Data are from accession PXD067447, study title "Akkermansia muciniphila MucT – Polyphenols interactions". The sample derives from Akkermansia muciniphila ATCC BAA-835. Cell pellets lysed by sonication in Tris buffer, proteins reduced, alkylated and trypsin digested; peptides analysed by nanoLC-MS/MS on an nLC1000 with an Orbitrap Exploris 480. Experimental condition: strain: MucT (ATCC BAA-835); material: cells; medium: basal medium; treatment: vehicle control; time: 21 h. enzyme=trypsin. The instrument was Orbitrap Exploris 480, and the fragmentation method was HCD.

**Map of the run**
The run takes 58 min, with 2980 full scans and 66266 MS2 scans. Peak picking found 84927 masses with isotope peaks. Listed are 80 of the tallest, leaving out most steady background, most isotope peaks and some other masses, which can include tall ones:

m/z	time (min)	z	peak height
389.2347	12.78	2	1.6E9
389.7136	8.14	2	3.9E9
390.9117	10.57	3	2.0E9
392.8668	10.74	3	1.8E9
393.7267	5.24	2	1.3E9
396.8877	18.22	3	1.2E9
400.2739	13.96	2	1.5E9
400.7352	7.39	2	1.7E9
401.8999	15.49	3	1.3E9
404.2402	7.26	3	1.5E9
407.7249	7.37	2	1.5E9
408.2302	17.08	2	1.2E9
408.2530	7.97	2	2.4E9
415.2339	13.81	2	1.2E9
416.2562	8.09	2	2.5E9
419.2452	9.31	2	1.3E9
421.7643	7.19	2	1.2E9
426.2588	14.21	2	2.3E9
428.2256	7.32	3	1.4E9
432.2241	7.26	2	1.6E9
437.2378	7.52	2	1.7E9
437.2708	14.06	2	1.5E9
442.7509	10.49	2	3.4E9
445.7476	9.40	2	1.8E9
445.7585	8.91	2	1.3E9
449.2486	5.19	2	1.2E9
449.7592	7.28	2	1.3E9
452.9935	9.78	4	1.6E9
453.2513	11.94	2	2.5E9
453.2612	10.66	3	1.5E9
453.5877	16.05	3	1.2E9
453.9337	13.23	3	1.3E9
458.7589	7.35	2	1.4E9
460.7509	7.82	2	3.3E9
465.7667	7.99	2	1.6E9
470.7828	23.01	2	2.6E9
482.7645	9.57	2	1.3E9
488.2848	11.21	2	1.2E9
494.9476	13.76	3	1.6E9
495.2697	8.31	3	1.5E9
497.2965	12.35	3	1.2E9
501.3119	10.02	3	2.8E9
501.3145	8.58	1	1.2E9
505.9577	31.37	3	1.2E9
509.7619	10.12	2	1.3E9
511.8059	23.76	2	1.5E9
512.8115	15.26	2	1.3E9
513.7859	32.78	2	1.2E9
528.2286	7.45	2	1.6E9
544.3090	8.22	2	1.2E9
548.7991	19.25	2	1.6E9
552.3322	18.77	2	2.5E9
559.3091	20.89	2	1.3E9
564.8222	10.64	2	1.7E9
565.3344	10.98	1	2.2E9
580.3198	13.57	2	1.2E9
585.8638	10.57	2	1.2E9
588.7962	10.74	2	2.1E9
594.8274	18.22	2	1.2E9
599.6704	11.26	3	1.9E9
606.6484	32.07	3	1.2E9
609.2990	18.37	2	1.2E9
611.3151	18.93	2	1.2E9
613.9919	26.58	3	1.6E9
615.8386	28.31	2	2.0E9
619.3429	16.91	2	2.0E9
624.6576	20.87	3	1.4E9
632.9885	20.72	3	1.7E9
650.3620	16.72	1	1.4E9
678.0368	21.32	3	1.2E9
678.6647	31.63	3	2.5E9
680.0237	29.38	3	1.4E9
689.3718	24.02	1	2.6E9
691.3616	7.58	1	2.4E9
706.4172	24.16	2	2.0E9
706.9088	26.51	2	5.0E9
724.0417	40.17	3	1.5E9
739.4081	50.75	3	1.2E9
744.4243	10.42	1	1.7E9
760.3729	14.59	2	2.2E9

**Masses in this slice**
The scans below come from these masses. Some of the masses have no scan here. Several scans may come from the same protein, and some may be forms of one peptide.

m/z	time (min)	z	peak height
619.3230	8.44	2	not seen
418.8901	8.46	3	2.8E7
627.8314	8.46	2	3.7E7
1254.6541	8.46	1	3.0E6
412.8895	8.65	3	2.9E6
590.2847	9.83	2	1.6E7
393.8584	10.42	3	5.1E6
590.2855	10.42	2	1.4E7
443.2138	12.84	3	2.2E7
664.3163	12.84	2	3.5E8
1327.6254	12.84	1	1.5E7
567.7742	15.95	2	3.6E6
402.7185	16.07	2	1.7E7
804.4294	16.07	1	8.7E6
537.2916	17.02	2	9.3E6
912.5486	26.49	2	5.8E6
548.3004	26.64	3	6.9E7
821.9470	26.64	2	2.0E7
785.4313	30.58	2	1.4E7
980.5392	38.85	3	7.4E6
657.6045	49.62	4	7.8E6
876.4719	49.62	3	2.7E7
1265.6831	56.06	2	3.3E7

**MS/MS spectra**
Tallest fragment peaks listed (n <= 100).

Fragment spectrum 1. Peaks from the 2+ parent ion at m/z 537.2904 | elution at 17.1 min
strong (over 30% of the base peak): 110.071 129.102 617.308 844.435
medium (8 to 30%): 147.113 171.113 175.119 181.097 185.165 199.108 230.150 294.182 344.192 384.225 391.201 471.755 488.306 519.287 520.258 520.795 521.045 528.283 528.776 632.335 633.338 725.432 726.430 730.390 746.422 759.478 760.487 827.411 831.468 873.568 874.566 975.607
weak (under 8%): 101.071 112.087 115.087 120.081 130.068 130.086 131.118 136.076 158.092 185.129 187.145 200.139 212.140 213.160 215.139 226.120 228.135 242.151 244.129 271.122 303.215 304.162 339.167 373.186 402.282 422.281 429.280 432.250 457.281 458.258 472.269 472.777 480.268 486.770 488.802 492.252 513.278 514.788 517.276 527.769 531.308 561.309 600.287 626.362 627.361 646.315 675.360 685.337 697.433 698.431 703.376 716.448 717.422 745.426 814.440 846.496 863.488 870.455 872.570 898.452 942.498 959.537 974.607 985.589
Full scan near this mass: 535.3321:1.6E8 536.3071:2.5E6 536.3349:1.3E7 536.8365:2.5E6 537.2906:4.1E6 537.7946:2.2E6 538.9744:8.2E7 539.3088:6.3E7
Proposed sequence: TKNLPELCR - fairly high
Peak assignments: 112.087 imm. R-NH3, 158.092 y1-NH3, 175.119 y1, 212.140 b2-H2O, 230.150 b2, 344.192 b3, 429.280 a4, 457.281 b4, 486.770 y8++, 520.258 y4, 528.283 parent-H2O++, 528.776 parent-NH3++, 600.287 y5-NH3, 617.308 y5, 730.390 y6, 827.411 y7-NH3, 844.435 y7
Probably mixed in: RINELVHLAKEER [z=3] - 304.162 y2, 513.278 b4, 626.362 b5, 632.335 y5, 725.432 b6, 745.426 y6

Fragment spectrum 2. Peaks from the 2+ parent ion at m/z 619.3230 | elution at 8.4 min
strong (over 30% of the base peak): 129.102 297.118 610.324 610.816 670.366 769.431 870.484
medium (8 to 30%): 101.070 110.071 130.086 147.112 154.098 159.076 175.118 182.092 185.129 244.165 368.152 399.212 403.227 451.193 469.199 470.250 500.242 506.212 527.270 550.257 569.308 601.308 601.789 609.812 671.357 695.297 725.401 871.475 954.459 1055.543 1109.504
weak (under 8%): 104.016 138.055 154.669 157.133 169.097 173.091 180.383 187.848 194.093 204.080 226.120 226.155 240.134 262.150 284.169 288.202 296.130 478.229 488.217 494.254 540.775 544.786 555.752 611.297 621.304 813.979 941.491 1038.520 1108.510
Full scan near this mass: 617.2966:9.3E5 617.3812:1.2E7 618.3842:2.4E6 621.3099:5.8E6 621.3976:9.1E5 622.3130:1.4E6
Proposed sequence: (pyro)-QANATVTVAHSR - fairly high
Peak assignments: 101.070 imm. Q, 110.071 imm. H, 173.091 internal-AT, 175.118 y1, 262.150 y2, 297.118 b3, 368.152 b4, 399.212 y3, 451.193 b5-H2O, 469.199 b5, 470.250 y4, 550.257 b6-H2O, 569.308 y5, 610.324 parent-H2O++, 610.816 parent-NH3++, 670.366 y6, 769.431 y7, 870.484 y8, 1038.520 y10-NH3, 1055.543 y10

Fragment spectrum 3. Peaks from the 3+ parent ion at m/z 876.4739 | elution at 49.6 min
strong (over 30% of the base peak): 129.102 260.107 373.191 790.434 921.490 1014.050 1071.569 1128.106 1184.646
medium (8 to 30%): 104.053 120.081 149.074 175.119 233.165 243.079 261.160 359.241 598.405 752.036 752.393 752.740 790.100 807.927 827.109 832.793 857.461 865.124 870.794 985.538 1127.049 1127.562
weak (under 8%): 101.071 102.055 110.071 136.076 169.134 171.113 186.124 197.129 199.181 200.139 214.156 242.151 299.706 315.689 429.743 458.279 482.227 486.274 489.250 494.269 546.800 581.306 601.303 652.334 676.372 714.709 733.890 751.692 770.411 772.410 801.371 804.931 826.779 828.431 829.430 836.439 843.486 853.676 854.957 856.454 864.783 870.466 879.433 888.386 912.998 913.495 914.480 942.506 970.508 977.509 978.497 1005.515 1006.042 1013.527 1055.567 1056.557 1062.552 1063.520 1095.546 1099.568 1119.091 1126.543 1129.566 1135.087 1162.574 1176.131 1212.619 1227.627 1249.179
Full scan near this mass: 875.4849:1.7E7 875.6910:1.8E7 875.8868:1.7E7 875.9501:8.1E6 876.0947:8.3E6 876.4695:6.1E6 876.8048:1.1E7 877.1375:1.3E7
Proposed sequence: MQIIDGKQVASQVLEEVERDIAR - fairly high
Peak assignments: 101.071 imm. Q, 102.055 imm. E, 104.053 imm. M, 171.113 internal-VA, 175.119 y1, 186.124 internal-GK, 214.156 internal-QI-CO, 242.151 internal-QI, 243.079 b2-NH3, 260.107 b2, 315.689 y5++, 359.241 y3, 373.191 b3, 429.743 y7++, 458.279 a4, 486.274 b4, 494.269 y8++, 601.303 b5, 772.410 y13++, 790.100 y21+++, 790.434 y21+++ iso1, 807.927 y14++, 857.461 y15++, 870.466 parent-H2O+++, 870.794 parent-NH3+++, 914.480 b8, 921.490 y16++, 985.538 y17++, 1014.050 y18++, 1062.552 y19-H2O++, 1071.569 y19++, 1119.091 y20-H2O++, 1128.106 y20++, 1135.087 b20++, 1176.131 y21-NH3++, 1184.646 y21++, 1212.619 y10-NH3

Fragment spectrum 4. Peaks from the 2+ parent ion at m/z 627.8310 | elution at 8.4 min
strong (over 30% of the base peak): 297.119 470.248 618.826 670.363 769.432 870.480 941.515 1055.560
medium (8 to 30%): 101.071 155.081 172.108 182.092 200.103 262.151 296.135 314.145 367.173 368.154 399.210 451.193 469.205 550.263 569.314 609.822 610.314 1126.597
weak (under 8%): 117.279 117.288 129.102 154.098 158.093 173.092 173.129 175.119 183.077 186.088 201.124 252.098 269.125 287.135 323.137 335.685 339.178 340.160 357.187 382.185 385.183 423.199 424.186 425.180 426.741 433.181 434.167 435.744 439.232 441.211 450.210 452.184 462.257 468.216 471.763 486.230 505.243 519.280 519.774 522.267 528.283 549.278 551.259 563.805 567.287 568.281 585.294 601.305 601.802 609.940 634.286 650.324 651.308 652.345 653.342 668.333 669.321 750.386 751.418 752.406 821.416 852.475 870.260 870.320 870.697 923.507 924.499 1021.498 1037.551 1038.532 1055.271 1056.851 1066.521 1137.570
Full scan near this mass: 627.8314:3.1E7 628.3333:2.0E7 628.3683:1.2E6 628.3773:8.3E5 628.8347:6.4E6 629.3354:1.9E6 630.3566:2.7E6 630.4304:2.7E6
Relative to scan 2, the neutral mass is about 17.02 Da heavier. The peaks in common include that scan's y2, y3, y4, y5, y6, y7, y8 and y10.
Proposed sequence: QANATVTVAHSR - high
Peak assignments: 101.071 a1, 155.081 internal-AT-H2O, 158.093 y1-NH3, 172.108 a2, 173.092 internal-AT, 173.129 internal-TV-CO, 175.119 y1, 182.092 b2-H2O, 183.077 b2-NH3, 186.088 internal-AN, 200.103 b2, 201.124 internal-TV, 262.151 y2, 269.125 internal-NAT-H2O, 287.135 internal-NAT, 296.135 b3-H2O, 297.119 b3-NH3, 314.145 b3, 335.685 y6++, 357.187 a4, 367.173 b4-H2O, 368.154 b4-NH3, 382.185 y3-NH3, 385.183 b4, 399.210 y3, 426.741 y8-H2O++, 435.744 y8++, 462.257 y9-H2O++, 468.216 b5-H2O, 469.205 b5-NH3, 470.248 y4, 486.230 b5, 519.280 y10-H2O++, 519.774 y10-NH3++, 528.283 y10++, 563.805 y11++, 567.287 b6-H2O, 569.314 y5, 585.294 b6, 618.826 parent-H2O++, 653.342 y6-NH3, 668.333 b7-H2O, 669.321 b7-NH3, 670.363 y6, 751.418 y7-H2O, 752.406 y7-NH3, 769.432 y7, 852.475 y8-H2O, 870.480 y8, 923.507 y9-H2O, 941.515 y9, 1037.551 y10-H2O, 1038.532 y10-NH3, 1055.560 y10, 1126.597 y11

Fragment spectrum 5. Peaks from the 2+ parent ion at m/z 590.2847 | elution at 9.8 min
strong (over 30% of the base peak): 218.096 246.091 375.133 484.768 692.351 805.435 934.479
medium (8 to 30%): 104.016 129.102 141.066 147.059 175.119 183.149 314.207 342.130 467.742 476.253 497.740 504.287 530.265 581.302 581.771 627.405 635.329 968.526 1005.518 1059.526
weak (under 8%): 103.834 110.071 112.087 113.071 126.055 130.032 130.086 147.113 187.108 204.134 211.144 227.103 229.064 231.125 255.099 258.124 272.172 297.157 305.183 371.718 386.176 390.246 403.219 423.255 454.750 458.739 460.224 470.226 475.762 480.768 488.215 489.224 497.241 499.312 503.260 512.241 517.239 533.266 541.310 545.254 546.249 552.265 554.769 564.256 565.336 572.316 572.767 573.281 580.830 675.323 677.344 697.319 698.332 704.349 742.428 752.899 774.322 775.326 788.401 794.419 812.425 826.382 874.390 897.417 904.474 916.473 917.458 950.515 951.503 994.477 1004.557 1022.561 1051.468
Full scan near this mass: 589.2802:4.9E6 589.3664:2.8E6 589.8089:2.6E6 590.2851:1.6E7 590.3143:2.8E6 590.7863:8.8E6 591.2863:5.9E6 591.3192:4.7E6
Proposed sequence: C(pam)AELGMNSRK - fairly high
Peak assignments: 112.087 imm. R-NH3, 129.102 y1-H2O, 130.086 y1-NH3, 147.059 a1, 147.113 y1, 218.096 a2, 246.091 b2, 375.133 b3, 390.246 y3, 403.219 y7++, 458.739 y8-H2O++, 460.224 a4, 467.742 y8++, 488.215 b4, 489.224 internal-MNSR, 503.260 y9++, 504.287 y4, 581.771 parent-NH3++, 635.329 y5, 675.323 y6-NH3, 692.351 y6, 788.401 y7-NH3, 805.435 y7, 916.473 y8-H2O, 917.458 y8-NH3, 934.479 y8, 1005.518 y9

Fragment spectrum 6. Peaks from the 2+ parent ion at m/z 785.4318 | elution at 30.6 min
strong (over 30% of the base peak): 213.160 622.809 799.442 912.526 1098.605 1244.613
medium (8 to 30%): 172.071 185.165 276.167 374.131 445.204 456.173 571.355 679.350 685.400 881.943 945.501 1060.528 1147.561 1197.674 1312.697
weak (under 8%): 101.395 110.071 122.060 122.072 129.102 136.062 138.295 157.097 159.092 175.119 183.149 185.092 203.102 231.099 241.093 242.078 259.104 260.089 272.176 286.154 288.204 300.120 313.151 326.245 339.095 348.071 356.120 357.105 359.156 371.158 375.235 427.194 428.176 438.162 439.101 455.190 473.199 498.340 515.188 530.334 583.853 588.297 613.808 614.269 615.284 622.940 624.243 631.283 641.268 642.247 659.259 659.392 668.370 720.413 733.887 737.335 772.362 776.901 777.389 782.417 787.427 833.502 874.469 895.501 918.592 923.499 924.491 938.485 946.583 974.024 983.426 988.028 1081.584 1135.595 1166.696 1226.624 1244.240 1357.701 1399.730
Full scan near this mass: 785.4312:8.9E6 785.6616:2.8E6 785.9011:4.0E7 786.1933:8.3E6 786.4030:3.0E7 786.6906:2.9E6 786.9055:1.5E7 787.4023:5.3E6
Proposed sequence: IVLPSDASQEELLR - high
Peak assignments: 175.119 y1, 185.165 a2, 213.160 b2, 288.204 y2, 300.120 internal-PSD, 326.245 b3, 371.158 internal-PSDA, 530.334 y4, 613.808 y11-H2O++, 622.809 y11++, 679.350 y12++, 787.427 y6, 874.469 y7, 945.501 y8, 1060.528 y9, 1147.561 y10, 1244.613 y11, 1357.701 y12
Probably mixed in: NGSDVWLNNPVVTR [z=2] - 172.071 b2, 259.104 b3, 276.167 y2, 374.131 b4, 375.235 y3, 473.199 b5, 571.355 y5, 685.400 y6, 772.362 b7, 799.442 y7, 912.526 y8, 1098.605 y9, 1197.674 y10, 1312.697 y11, 1399.730 y12

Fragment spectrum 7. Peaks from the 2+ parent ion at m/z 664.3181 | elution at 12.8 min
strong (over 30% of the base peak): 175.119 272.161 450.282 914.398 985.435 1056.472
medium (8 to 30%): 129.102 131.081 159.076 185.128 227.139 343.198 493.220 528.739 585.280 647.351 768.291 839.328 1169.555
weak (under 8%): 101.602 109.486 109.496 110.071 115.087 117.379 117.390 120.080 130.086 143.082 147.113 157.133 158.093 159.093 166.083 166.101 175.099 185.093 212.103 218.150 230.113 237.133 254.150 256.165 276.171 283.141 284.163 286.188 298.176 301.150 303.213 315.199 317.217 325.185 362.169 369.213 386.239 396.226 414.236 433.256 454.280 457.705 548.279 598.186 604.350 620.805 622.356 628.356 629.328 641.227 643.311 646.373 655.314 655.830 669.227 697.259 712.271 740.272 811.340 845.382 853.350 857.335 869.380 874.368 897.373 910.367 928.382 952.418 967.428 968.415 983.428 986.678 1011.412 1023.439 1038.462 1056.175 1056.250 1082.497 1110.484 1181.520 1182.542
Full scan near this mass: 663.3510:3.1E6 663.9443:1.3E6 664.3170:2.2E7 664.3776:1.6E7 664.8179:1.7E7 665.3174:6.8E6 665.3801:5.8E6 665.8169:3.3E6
Proposed sequence: DVDGFHPENVAK - fairly high
Peak assignments: 110.071 imm. H, 120.080 imm. F, 129.102 y1-H2O, 130.086 y1-NH3, 147.113 y1, 218.150 y2, 317.217 y3, 414.236 y4-NH3, 655.314 parent-H2O++, 869.380 a8, 897.373 b8, 1011.412 b9, 1110.484 b10, 1181.520 b11

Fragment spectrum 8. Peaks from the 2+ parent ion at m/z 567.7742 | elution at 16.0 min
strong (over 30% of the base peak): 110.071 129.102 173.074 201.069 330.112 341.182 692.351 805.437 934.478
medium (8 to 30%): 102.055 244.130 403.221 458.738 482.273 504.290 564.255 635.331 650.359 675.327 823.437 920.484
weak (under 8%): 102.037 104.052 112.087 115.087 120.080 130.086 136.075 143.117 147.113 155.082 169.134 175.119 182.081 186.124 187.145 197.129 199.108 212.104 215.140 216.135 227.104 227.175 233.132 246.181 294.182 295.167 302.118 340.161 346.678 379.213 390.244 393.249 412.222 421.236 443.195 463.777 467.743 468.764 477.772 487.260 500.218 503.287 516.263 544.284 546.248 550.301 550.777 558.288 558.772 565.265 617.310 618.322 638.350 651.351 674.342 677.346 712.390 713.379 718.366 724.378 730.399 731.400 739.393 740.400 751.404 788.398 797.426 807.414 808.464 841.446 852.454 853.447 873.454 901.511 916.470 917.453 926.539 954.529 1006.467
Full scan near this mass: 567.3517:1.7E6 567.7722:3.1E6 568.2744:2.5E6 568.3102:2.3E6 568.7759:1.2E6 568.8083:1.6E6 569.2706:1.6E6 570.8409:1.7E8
Relative to scan 5, the neutral mass is about 45.02 Da lighter. Recurring here: scan 5's y3, y4, y5, y6, y7, y7++, y8 and y8++. Moved by the same mass: scan 5's b2 to 201.069, b3 to 330.112, b4 to 443.195.
Proposed sequence: (+26)-CAELGMNSRK - fairly high
Peak assignments: 102.037 a1, 102.055 imm. E, 104.052 imm. M, 112.087 imm. R-NH3, 129.102 y1-H2O, 130.086 y1-NH3, 147.113 y1, 173.074 a2, 201.069 b2, 302.118 a3, 330.112 b3, 346.678 y6++, 390.244 y3, 403.221 y7++, 443.195 b4, 458.738 y8-H2O++, 467.743 y8++, 487.260 y4-NH3, 500.218 b5, 504.290 y4, 558.772 parent-H2O++, 635.331 y5, 674.342 y6-H2O, 675.327 y6-NH3, 692.351 y6, 805.437 y7, 916.470 y8-H2O, 917.453 y8-NH3, 934.478 y8

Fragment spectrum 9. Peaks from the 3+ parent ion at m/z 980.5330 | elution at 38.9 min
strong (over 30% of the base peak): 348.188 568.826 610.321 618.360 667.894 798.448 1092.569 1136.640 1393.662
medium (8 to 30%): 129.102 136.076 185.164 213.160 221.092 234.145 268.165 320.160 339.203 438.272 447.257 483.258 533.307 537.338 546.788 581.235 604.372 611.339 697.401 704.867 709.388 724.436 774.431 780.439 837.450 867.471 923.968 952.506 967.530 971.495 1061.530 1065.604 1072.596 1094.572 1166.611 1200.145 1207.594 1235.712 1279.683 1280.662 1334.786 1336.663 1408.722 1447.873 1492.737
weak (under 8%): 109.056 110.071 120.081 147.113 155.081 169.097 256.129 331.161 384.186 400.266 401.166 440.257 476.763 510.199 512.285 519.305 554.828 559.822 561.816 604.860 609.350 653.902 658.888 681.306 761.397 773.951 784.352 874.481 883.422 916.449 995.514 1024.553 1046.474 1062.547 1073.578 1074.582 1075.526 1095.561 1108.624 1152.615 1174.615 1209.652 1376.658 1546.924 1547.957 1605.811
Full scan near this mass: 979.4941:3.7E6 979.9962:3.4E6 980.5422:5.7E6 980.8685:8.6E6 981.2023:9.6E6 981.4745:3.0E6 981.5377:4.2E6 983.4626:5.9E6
Proposed sequence: LREQGITPGLAVVLVGEDPASQVYVNSK - high
Peak assignments: 129.102 y1-H2O, 136.076 imm. Y, 147.113 y1, 155.081 internal-PG, 169.097 internal-PA, 185.164 internal-VL-CO, 213.160 internal-VL, 234.145 y2, 256.129 internal-TPG, 268.165 internal-PGL, 331.161 y3-NH3, 339.203 internal-PGLA, 348.188 y3, 384.186 internal-PASQ, 401.166 internal-VGED, 438.272 internal-PGLAV, 447.257 y4, 476.763 b9++, 483.258 internal-PASQV, 533.307 b10++, 537.338 internal-PGLAVV, 546.788 y10++, 559.822 b11-H2O++, 568.826 b11++, 609.350 b12-H2O++, 610.321 y5, 618.360 b12++, 658.888 b13-H2O++, 667.894 b13++, 697.401 b6, 709.388 y6, 724.436 b14++, 780.439 b7-H2O, 798.448 b7, 837.450 y7, 995.514 y9, 1065.604 b10, 1092.569 y10, 1136.640 b11, 1207.594 y11, 1235.712 b12, 1334.786 b13, 1393.662 y13, 1447.873 b14, 1492.737 y14, 1546.924 b15, 1605.811 y15

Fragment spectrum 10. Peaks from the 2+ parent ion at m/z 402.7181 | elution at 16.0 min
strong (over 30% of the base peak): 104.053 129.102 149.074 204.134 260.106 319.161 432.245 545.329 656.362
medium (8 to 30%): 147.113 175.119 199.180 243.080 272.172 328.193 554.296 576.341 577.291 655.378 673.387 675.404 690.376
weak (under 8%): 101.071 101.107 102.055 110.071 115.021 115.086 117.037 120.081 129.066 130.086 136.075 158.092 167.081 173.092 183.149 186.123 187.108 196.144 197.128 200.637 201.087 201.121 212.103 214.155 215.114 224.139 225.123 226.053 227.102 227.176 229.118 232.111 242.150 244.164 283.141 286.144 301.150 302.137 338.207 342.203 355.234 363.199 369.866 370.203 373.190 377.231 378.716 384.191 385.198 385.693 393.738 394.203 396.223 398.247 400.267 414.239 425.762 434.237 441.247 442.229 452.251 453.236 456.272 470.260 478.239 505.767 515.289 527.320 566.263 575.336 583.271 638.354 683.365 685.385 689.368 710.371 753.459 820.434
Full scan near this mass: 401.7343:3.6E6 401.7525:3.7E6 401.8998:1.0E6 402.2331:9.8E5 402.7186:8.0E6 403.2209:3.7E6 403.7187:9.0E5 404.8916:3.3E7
Proposed sequence: MQIIDGK - high
Peak assignments: 101.071 imm. Q, 101.107 imm. K, 104.053 imm. M, 129.102 y1-H2O, 130.086 y1-NH3, 147.113 y1, 186.123 y2-H2O, 187.108 y2-NH3, 199.180 internal-II-CO, 201.121 internal-ID-CO, 204.134 y2, 214.155 internal-QI-CO, 227.176 internal-II, 229.118 internal-ID, 232.111 a2, 242.150 internal-QI, 243.080 b2-NH3, 260.106 b2, 301.150 y3-H2O, 302.137 y3-NH3, 319.161 y3, 328.193 y6-H2O++, 342.203 internal-IID, 355.234 internal-QII, 373.190 b3, 394.203 parent-NH3++, 414.239 y4-H2O, 432.245 y4, 470.260 internal-QIID, 527.320 y5-H2O, 545.329 y5, 655.378 y6-H2O, 656.362 y6-NH3, 673.387 y6

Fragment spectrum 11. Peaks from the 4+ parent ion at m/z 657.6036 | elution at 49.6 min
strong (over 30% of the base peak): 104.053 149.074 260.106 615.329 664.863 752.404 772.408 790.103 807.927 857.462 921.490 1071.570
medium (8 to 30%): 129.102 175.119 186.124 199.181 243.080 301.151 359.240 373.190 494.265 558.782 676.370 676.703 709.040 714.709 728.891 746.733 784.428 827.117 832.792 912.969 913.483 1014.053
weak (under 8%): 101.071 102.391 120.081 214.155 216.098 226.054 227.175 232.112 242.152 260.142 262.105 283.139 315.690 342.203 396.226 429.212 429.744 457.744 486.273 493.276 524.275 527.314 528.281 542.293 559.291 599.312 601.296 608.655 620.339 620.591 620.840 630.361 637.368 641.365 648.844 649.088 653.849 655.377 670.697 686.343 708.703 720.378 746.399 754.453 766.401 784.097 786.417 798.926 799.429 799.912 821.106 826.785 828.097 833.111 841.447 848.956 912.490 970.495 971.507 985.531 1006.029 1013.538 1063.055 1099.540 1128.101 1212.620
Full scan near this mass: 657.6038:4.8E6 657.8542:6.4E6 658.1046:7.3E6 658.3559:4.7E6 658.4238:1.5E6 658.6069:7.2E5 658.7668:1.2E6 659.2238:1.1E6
Same neutral mass as scan 3, at another charge and at about the same time. Shared peaks include scan 3's y14++, y15++, y16++, y17++, y18++, y19++, y20++ and y21+++.
Proposed sequence: MQIIDGKQVASQVLEEVERDIAR - high
Peak assignments: 101.071 imm. Q, 104.053 imm. M, 175.119 y1, 186.124 internal-GK, 199.181 internal-II-CO, 214.155 internal-QI-CO, 216.098 internal-SQ, 227.175 internal-II, 232.112 a2, 242.152 internal-QI, 243.080 b2-NH3, 260.106 b2, 301.151 internal-DGK, 315.690 y5++, 342.203 internal-IID, 359.240 y3, 373.190 b3, 429.212 internal-DGKQ, 429.744 y7++, 457.744 b8++, 486.273 b4, 494.265 y8++, 558.782 y9++, 601.296 b5, 615.329 y10++, 630.361 y5, 664.863 y11++, 676.370 y18+++, 676.703 y18+++ iso1, 714.709 y19+++, 720.378 y12-NH3++, 728.891 y12++, 752.404 y20+++, 772.408 y13++, 786.417 b7, 790.103 y21+++, 798.926 y14-H2O++, 799.429 y14-H2O++ iso1, 807.927 y14++, 832.792 y22+++, 841.447 y7-NH3, 848.956 y15-NH3++, 857.462 y15++, 912.490 y16-H2O++, 912.969 y16-NH3++, 921.490 y16++, 970.495 y8-NH3, 985.531 y17++, 1013.538 b9, 1014.053 y18++, 1063.055 y19-NH3++, 1071.570 y19++, 1099.540 y9-NH3, 1128.101 y20++, 1212.620 y10-NH3

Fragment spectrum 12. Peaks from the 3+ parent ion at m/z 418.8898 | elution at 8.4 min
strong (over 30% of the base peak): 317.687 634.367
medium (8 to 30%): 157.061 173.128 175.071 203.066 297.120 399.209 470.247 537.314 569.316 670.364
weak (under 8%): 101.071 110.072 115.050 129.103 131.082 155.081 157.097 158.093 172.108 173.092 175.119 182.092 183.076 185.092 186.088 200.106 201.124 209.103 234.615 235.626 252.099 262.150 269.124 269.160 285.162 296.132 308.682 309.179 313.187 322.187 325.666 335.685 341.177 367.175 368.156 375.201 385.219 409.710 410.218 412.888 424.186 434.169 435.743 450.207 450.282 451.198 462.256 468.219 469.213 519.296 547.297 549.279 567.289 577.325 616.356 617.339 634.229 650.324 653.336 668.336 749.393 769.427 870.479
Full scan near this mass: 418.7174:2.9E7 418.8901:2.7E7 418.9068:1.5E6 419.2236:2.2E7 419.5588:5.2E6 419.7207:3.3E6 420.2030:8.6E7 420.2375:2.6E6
Same neutral mass as scan 4, in a different charge state and at about the same time. The peaks in common include that scan's y3, y4, y5, y6, y6++, y7, y8 and y8++.
Proposed sequence: QANATVTVAHSR - high
Peak assignments: 101.071 a1, 110.072 imm. H, 158.093 y1-NH3, 172.108 a2, 175.119 y1, 182.092 b2-H2O, 183.076 b2-NH3, 235.626 y4++, 262.150 y2, 285.162 y5++, 296.132 b3-H2O, 297.120 b3-NH3, 335.685 y6++, 367.175 b4-H2O, 368.156 b4-NH3, 385.219 y7++, 399.209 y3, 412.888 parent-H2O+++, 435.743 y8++, 462.256 y9-H2O++, 468.219 b5-H2O, 470.247 y4, 567.289 b6-H2O, 569.316 y5, 653.336 y6-NH3, 668.336 b7-H2O, 670.364 y6, 769.427 y7, 870.479 y8
Probably mixed in: SDPSKFR [z=2] - 203.066 b2, 322.187 y2, 450.282 y3, 537.314 y4, 634.367 y5, 749.393 y6

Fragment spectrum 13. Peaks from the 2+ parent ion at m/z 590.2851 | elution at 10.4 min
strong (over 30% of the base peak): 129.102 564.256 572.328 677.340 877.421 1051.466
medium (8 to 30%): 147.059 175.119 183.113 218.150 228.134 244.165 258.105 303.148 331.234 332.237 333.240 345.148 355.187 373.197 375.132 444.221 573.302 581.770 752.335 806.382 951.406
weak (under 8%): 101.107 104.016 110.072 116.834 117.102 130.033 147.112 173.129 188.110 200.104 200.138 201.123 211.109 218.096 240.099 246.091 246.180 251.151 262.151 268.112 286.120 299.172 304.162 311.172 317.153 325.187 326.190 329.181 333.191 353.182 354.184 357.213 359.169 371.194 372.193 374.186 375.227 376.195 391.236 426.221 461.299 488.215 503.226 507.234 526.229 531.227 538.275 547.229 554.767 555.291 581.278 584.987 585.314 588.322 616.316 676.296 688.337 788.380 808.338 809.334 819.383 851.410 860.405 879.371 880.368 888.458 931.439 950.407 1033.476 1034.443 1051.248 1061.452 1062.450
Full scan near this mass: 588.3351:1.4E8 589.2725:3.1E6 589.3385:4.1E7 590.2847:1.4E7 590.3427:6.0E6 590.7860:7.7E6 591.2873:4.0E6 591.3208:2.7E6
Proposed sequence: KC(pam)AELGMNSR - fairly high
Peak assignments: 101.107 a1, 175.119 y1, 218.096 internal-C(pam)A-CO, 246.091 internal-C(pam)A, 262.151 y2, 286.120 b2-NH3, 303.148 b2, 359.169 y3-NH3, 371.194 internal-AELG, 374.186 b3, 375.132 internal-C(pam)AE, 376.195 y3, 488.215 internal-C(pam)AEL, 503.226 b4, 507.234 y4, 547.229 y5-NH3, 564.256 y5, 581.278 parent-H2O++, 581.770 parent-NH3++, 588.322 a5, 616.316 b5, 677.340 y6, 806.382 y7, 877.421 y8, 1034.443 y9-NH3, 1051.466 y9

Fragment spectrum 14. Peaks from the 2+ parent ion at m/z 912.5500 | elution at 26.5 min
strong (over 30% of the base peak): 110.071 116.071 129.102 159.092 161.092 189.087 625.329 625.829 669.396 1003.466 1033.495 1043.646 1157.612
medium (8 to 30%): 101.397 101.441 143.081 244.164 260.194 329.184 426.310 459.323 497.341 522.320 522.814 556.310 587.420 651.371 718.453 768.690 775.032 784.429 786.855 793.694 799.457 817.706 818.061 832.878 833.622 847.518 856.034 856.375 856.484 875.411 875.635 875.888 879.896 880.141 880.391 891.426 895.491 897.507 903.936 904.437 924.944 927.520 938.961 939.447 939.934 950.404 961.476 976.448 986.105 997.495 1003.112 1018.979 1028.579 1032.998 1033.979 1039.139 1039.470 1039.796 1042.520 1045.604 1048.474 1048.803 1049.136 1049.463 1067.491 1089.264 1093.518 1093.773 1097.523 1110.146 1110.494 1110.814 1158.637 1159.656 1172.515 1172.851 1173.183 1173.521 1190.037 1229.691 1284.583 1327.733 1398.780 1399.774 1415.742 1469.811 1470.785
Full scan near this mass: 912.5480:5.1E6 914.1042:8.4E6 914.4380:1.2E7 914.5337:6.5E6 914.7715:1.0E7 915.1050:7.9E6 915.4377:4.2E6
Proposed sequence: LLKAAGIETAGANAVVIGR - fairly high
Peak assignments: 426.310 b4, 497.341 b5, 799.457 y17++, 856.484 y9, 927.520 y10, 1028.579 y11, 1157.612 y12, 1327.733 y14, 1398.780 y15, 1399.774 y15 iso1, 1469.811 y16

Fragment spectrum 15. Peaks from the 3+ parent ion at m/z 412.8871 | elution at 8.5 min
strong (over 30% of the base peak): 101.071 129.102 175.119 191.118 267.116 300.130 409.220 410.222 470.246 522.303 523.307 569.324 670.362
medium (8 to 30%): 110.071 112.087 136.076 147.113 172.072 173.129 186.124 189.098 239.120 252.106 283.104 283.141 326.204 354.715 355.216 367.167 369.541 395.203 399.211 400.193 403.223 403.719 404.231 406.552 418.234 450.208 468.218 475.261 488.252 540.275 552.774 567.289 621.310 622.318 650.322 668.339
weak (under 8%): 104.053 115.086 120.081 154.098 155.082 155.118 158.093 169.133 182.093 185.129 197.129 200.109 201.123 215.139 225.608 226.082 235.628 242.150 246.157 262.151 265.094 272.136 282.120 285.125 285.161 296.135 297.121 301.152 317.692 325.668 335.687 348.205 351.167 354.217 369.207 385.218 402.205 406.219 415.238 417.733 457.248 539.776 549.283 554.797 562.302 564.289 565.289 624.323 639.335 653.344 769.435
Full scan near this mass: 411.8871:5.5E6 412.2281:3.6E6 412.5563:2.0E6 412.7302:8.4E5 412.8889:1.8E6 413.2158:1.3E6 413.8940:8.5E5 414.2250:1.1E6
Against scan 4, the neutral mass is about 18.01 Da lighter. The peaks in common include that scan's y1, y2, y3, y4, y5, y6, y6++ and y7. Moved by the same mass, divided by the ion's charge: scan 4's b5 to 468.218, b6 to 567.289, y11++ to 554.797.
Proposed sequence: QANAT(-h2o)VTVAHSR - fairly high
Peak assignments: 101.071 a1, 110.071 imm. H, 112.087 imm. R-NH3, 158.093 y1-NH3, 175.119 y1, 182.093 b2-H2O, 200.109 y3++, 235.628 y4++, 262.151 y2, 285.161 y5++, 296.135 b3-H2O, 297.121 b3-NH3, 335.687 y6++, 367.167 b4-H2O, 385.218 y7++, 395.203 internal-VAHS, 399.211 y3, 409.220 internal-TVAH, 417.733 y8-H2O++, 450.208 b5-H2O, 468.218 b5, 470.246 y4, 488.252 b10++, 549.283 b6-H2O, 554.797 y11++, 567.289 b6, 569.324 y5, 650.322 b7-H2O, 653.344 y6-NH3, 668.339 b7, 670.362 y6, 769.435 y7

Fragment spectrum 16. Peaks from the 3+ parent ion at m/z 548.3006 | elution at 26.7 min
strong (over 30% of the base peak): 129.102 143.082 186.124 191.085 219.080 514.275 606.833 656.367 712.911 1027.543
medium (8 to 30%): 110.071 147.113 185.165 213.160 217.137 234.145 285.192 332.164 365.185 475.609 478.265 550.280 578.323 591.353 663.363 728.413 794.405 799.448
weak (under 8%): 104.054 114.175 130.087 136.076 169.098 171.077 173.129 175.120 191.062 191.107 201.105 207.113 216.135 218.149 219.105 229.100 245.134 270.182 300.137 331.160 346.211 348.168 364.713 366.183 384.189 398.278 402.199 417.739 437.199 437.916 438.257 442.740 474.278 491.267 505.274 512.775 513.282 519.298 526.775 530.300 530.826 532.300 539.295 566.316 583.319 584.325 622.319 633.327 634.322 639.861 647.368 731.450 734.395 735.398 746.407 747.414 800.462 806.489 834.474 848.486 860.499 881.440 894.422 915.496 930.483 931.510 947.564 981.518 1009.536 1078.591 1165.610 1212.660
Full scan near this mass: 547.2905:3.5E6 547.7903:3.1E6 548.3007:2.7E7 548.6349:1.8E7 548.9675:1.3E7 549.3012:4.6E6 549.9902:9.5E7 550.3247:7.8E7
Proposed sequence: SMIVGKPMAHLLMSK - high
Peak assignments: 104.054 imm. M, 110.071 imm. H, 129.102 y1-H2O, 130.087 y1-NH3, 147.113 y1, 185.165 internal-IV-CO, 186.124 internal-GK, 191.085 a2, 201.105 internal-PM-CO, 213.160 internal-IV, 216.135 y2-H2O, 217.137 internal-MI-CO, 219.080 b2, 229.100 internal-PM, 234.145 y2, 245.134 internal-MI, 270.182 internal-IVG, 285.192 internal-VGK, 300.137 internal-PMA, 332.164 b3, 364.713 y6++, 365.185 y3, 398.278 internal-IVGK, 437.199 internal-PMAH, 437.916 y12+++, 475.609 y13+++, 478.265 y4, 505.274 y9-H2O++, 514.275 y9++, 526.775 b10++, 550.280 internal-PMAHL, 578.323 y10++, 583.319 b11++, 591.353 y5, 606.833 y11++, 639.861 b12++, 647.368 y12-H2O++, 656.367 y12++, 663.363 internal-PMAHLL, 712.911 y13++, 728.413 y6, 799.448 y7, 930.483 y8, 1009.536 y9-H2O, 1027.543 y9, 1212.660 y11

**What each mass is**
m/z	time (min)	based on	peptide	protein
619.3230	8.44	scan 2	(pyro)-QANATVTVAHSR	folD
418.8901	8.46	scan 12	QANATVTVAHSR	folD
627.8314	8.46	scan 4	QANATVTVAHSR	folD
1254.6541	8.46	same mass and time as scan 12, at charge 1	QANATVTVAHSR	folD
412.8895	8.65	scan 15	QANAT(-h2o)VTVAHSR	folD
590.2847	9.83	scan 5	C(pam)AELGMNSRK	folD
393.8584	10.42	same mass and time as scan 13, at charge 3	KC(pam)AELGMNSR	folD
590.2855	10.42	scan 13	KC(pam)AELGMNSR	folD
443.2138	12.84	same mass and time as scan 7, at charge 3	DVDGFHPENVAK	folD
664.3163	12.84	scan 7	DVDGFHPENVAK	folD
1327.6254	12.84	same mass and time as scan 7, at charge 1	DVDGFHPENVAK	folD
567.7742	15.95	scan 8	(+26)-CAELGMNSRK	folD
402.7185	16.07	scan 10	MQIIDGK	folD
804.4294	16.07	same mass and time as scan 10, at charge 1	MQIIDGK	folD
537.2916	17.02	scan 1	TKNLPELCR	folD
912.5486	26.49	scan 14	LLKAAGIETAGANAVVIGR	folD
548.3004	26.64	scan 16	SMIVGKPMAHLLMSK	folD
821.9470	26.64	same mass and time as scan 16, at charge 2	SMIVGKPMAHLLMSK	folD
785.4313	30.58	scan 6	IVLPSDASQEELLR	folD
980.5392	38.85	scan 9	LREQGITPGLAVVLVGEDPASQVYVNSK	folD
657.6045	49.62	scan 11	MQIIDGKQVASQVLEEVERDIAR	folD
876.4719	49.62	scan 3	MQIIDGKQVASQVLEEVERDIAR	folD
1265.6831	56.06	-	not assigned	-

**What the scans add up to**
- Scans 1, 2, 3, 4, 5, 6, 7, 8, 9, 10, 11, 12, 13, 14, 15 and 16: 11 peptides of Bifunctional protein FolD (folD, B2UM17). These scans cover residues 1-51, 54-78, 116-127 and 147-201 of its 291 residues.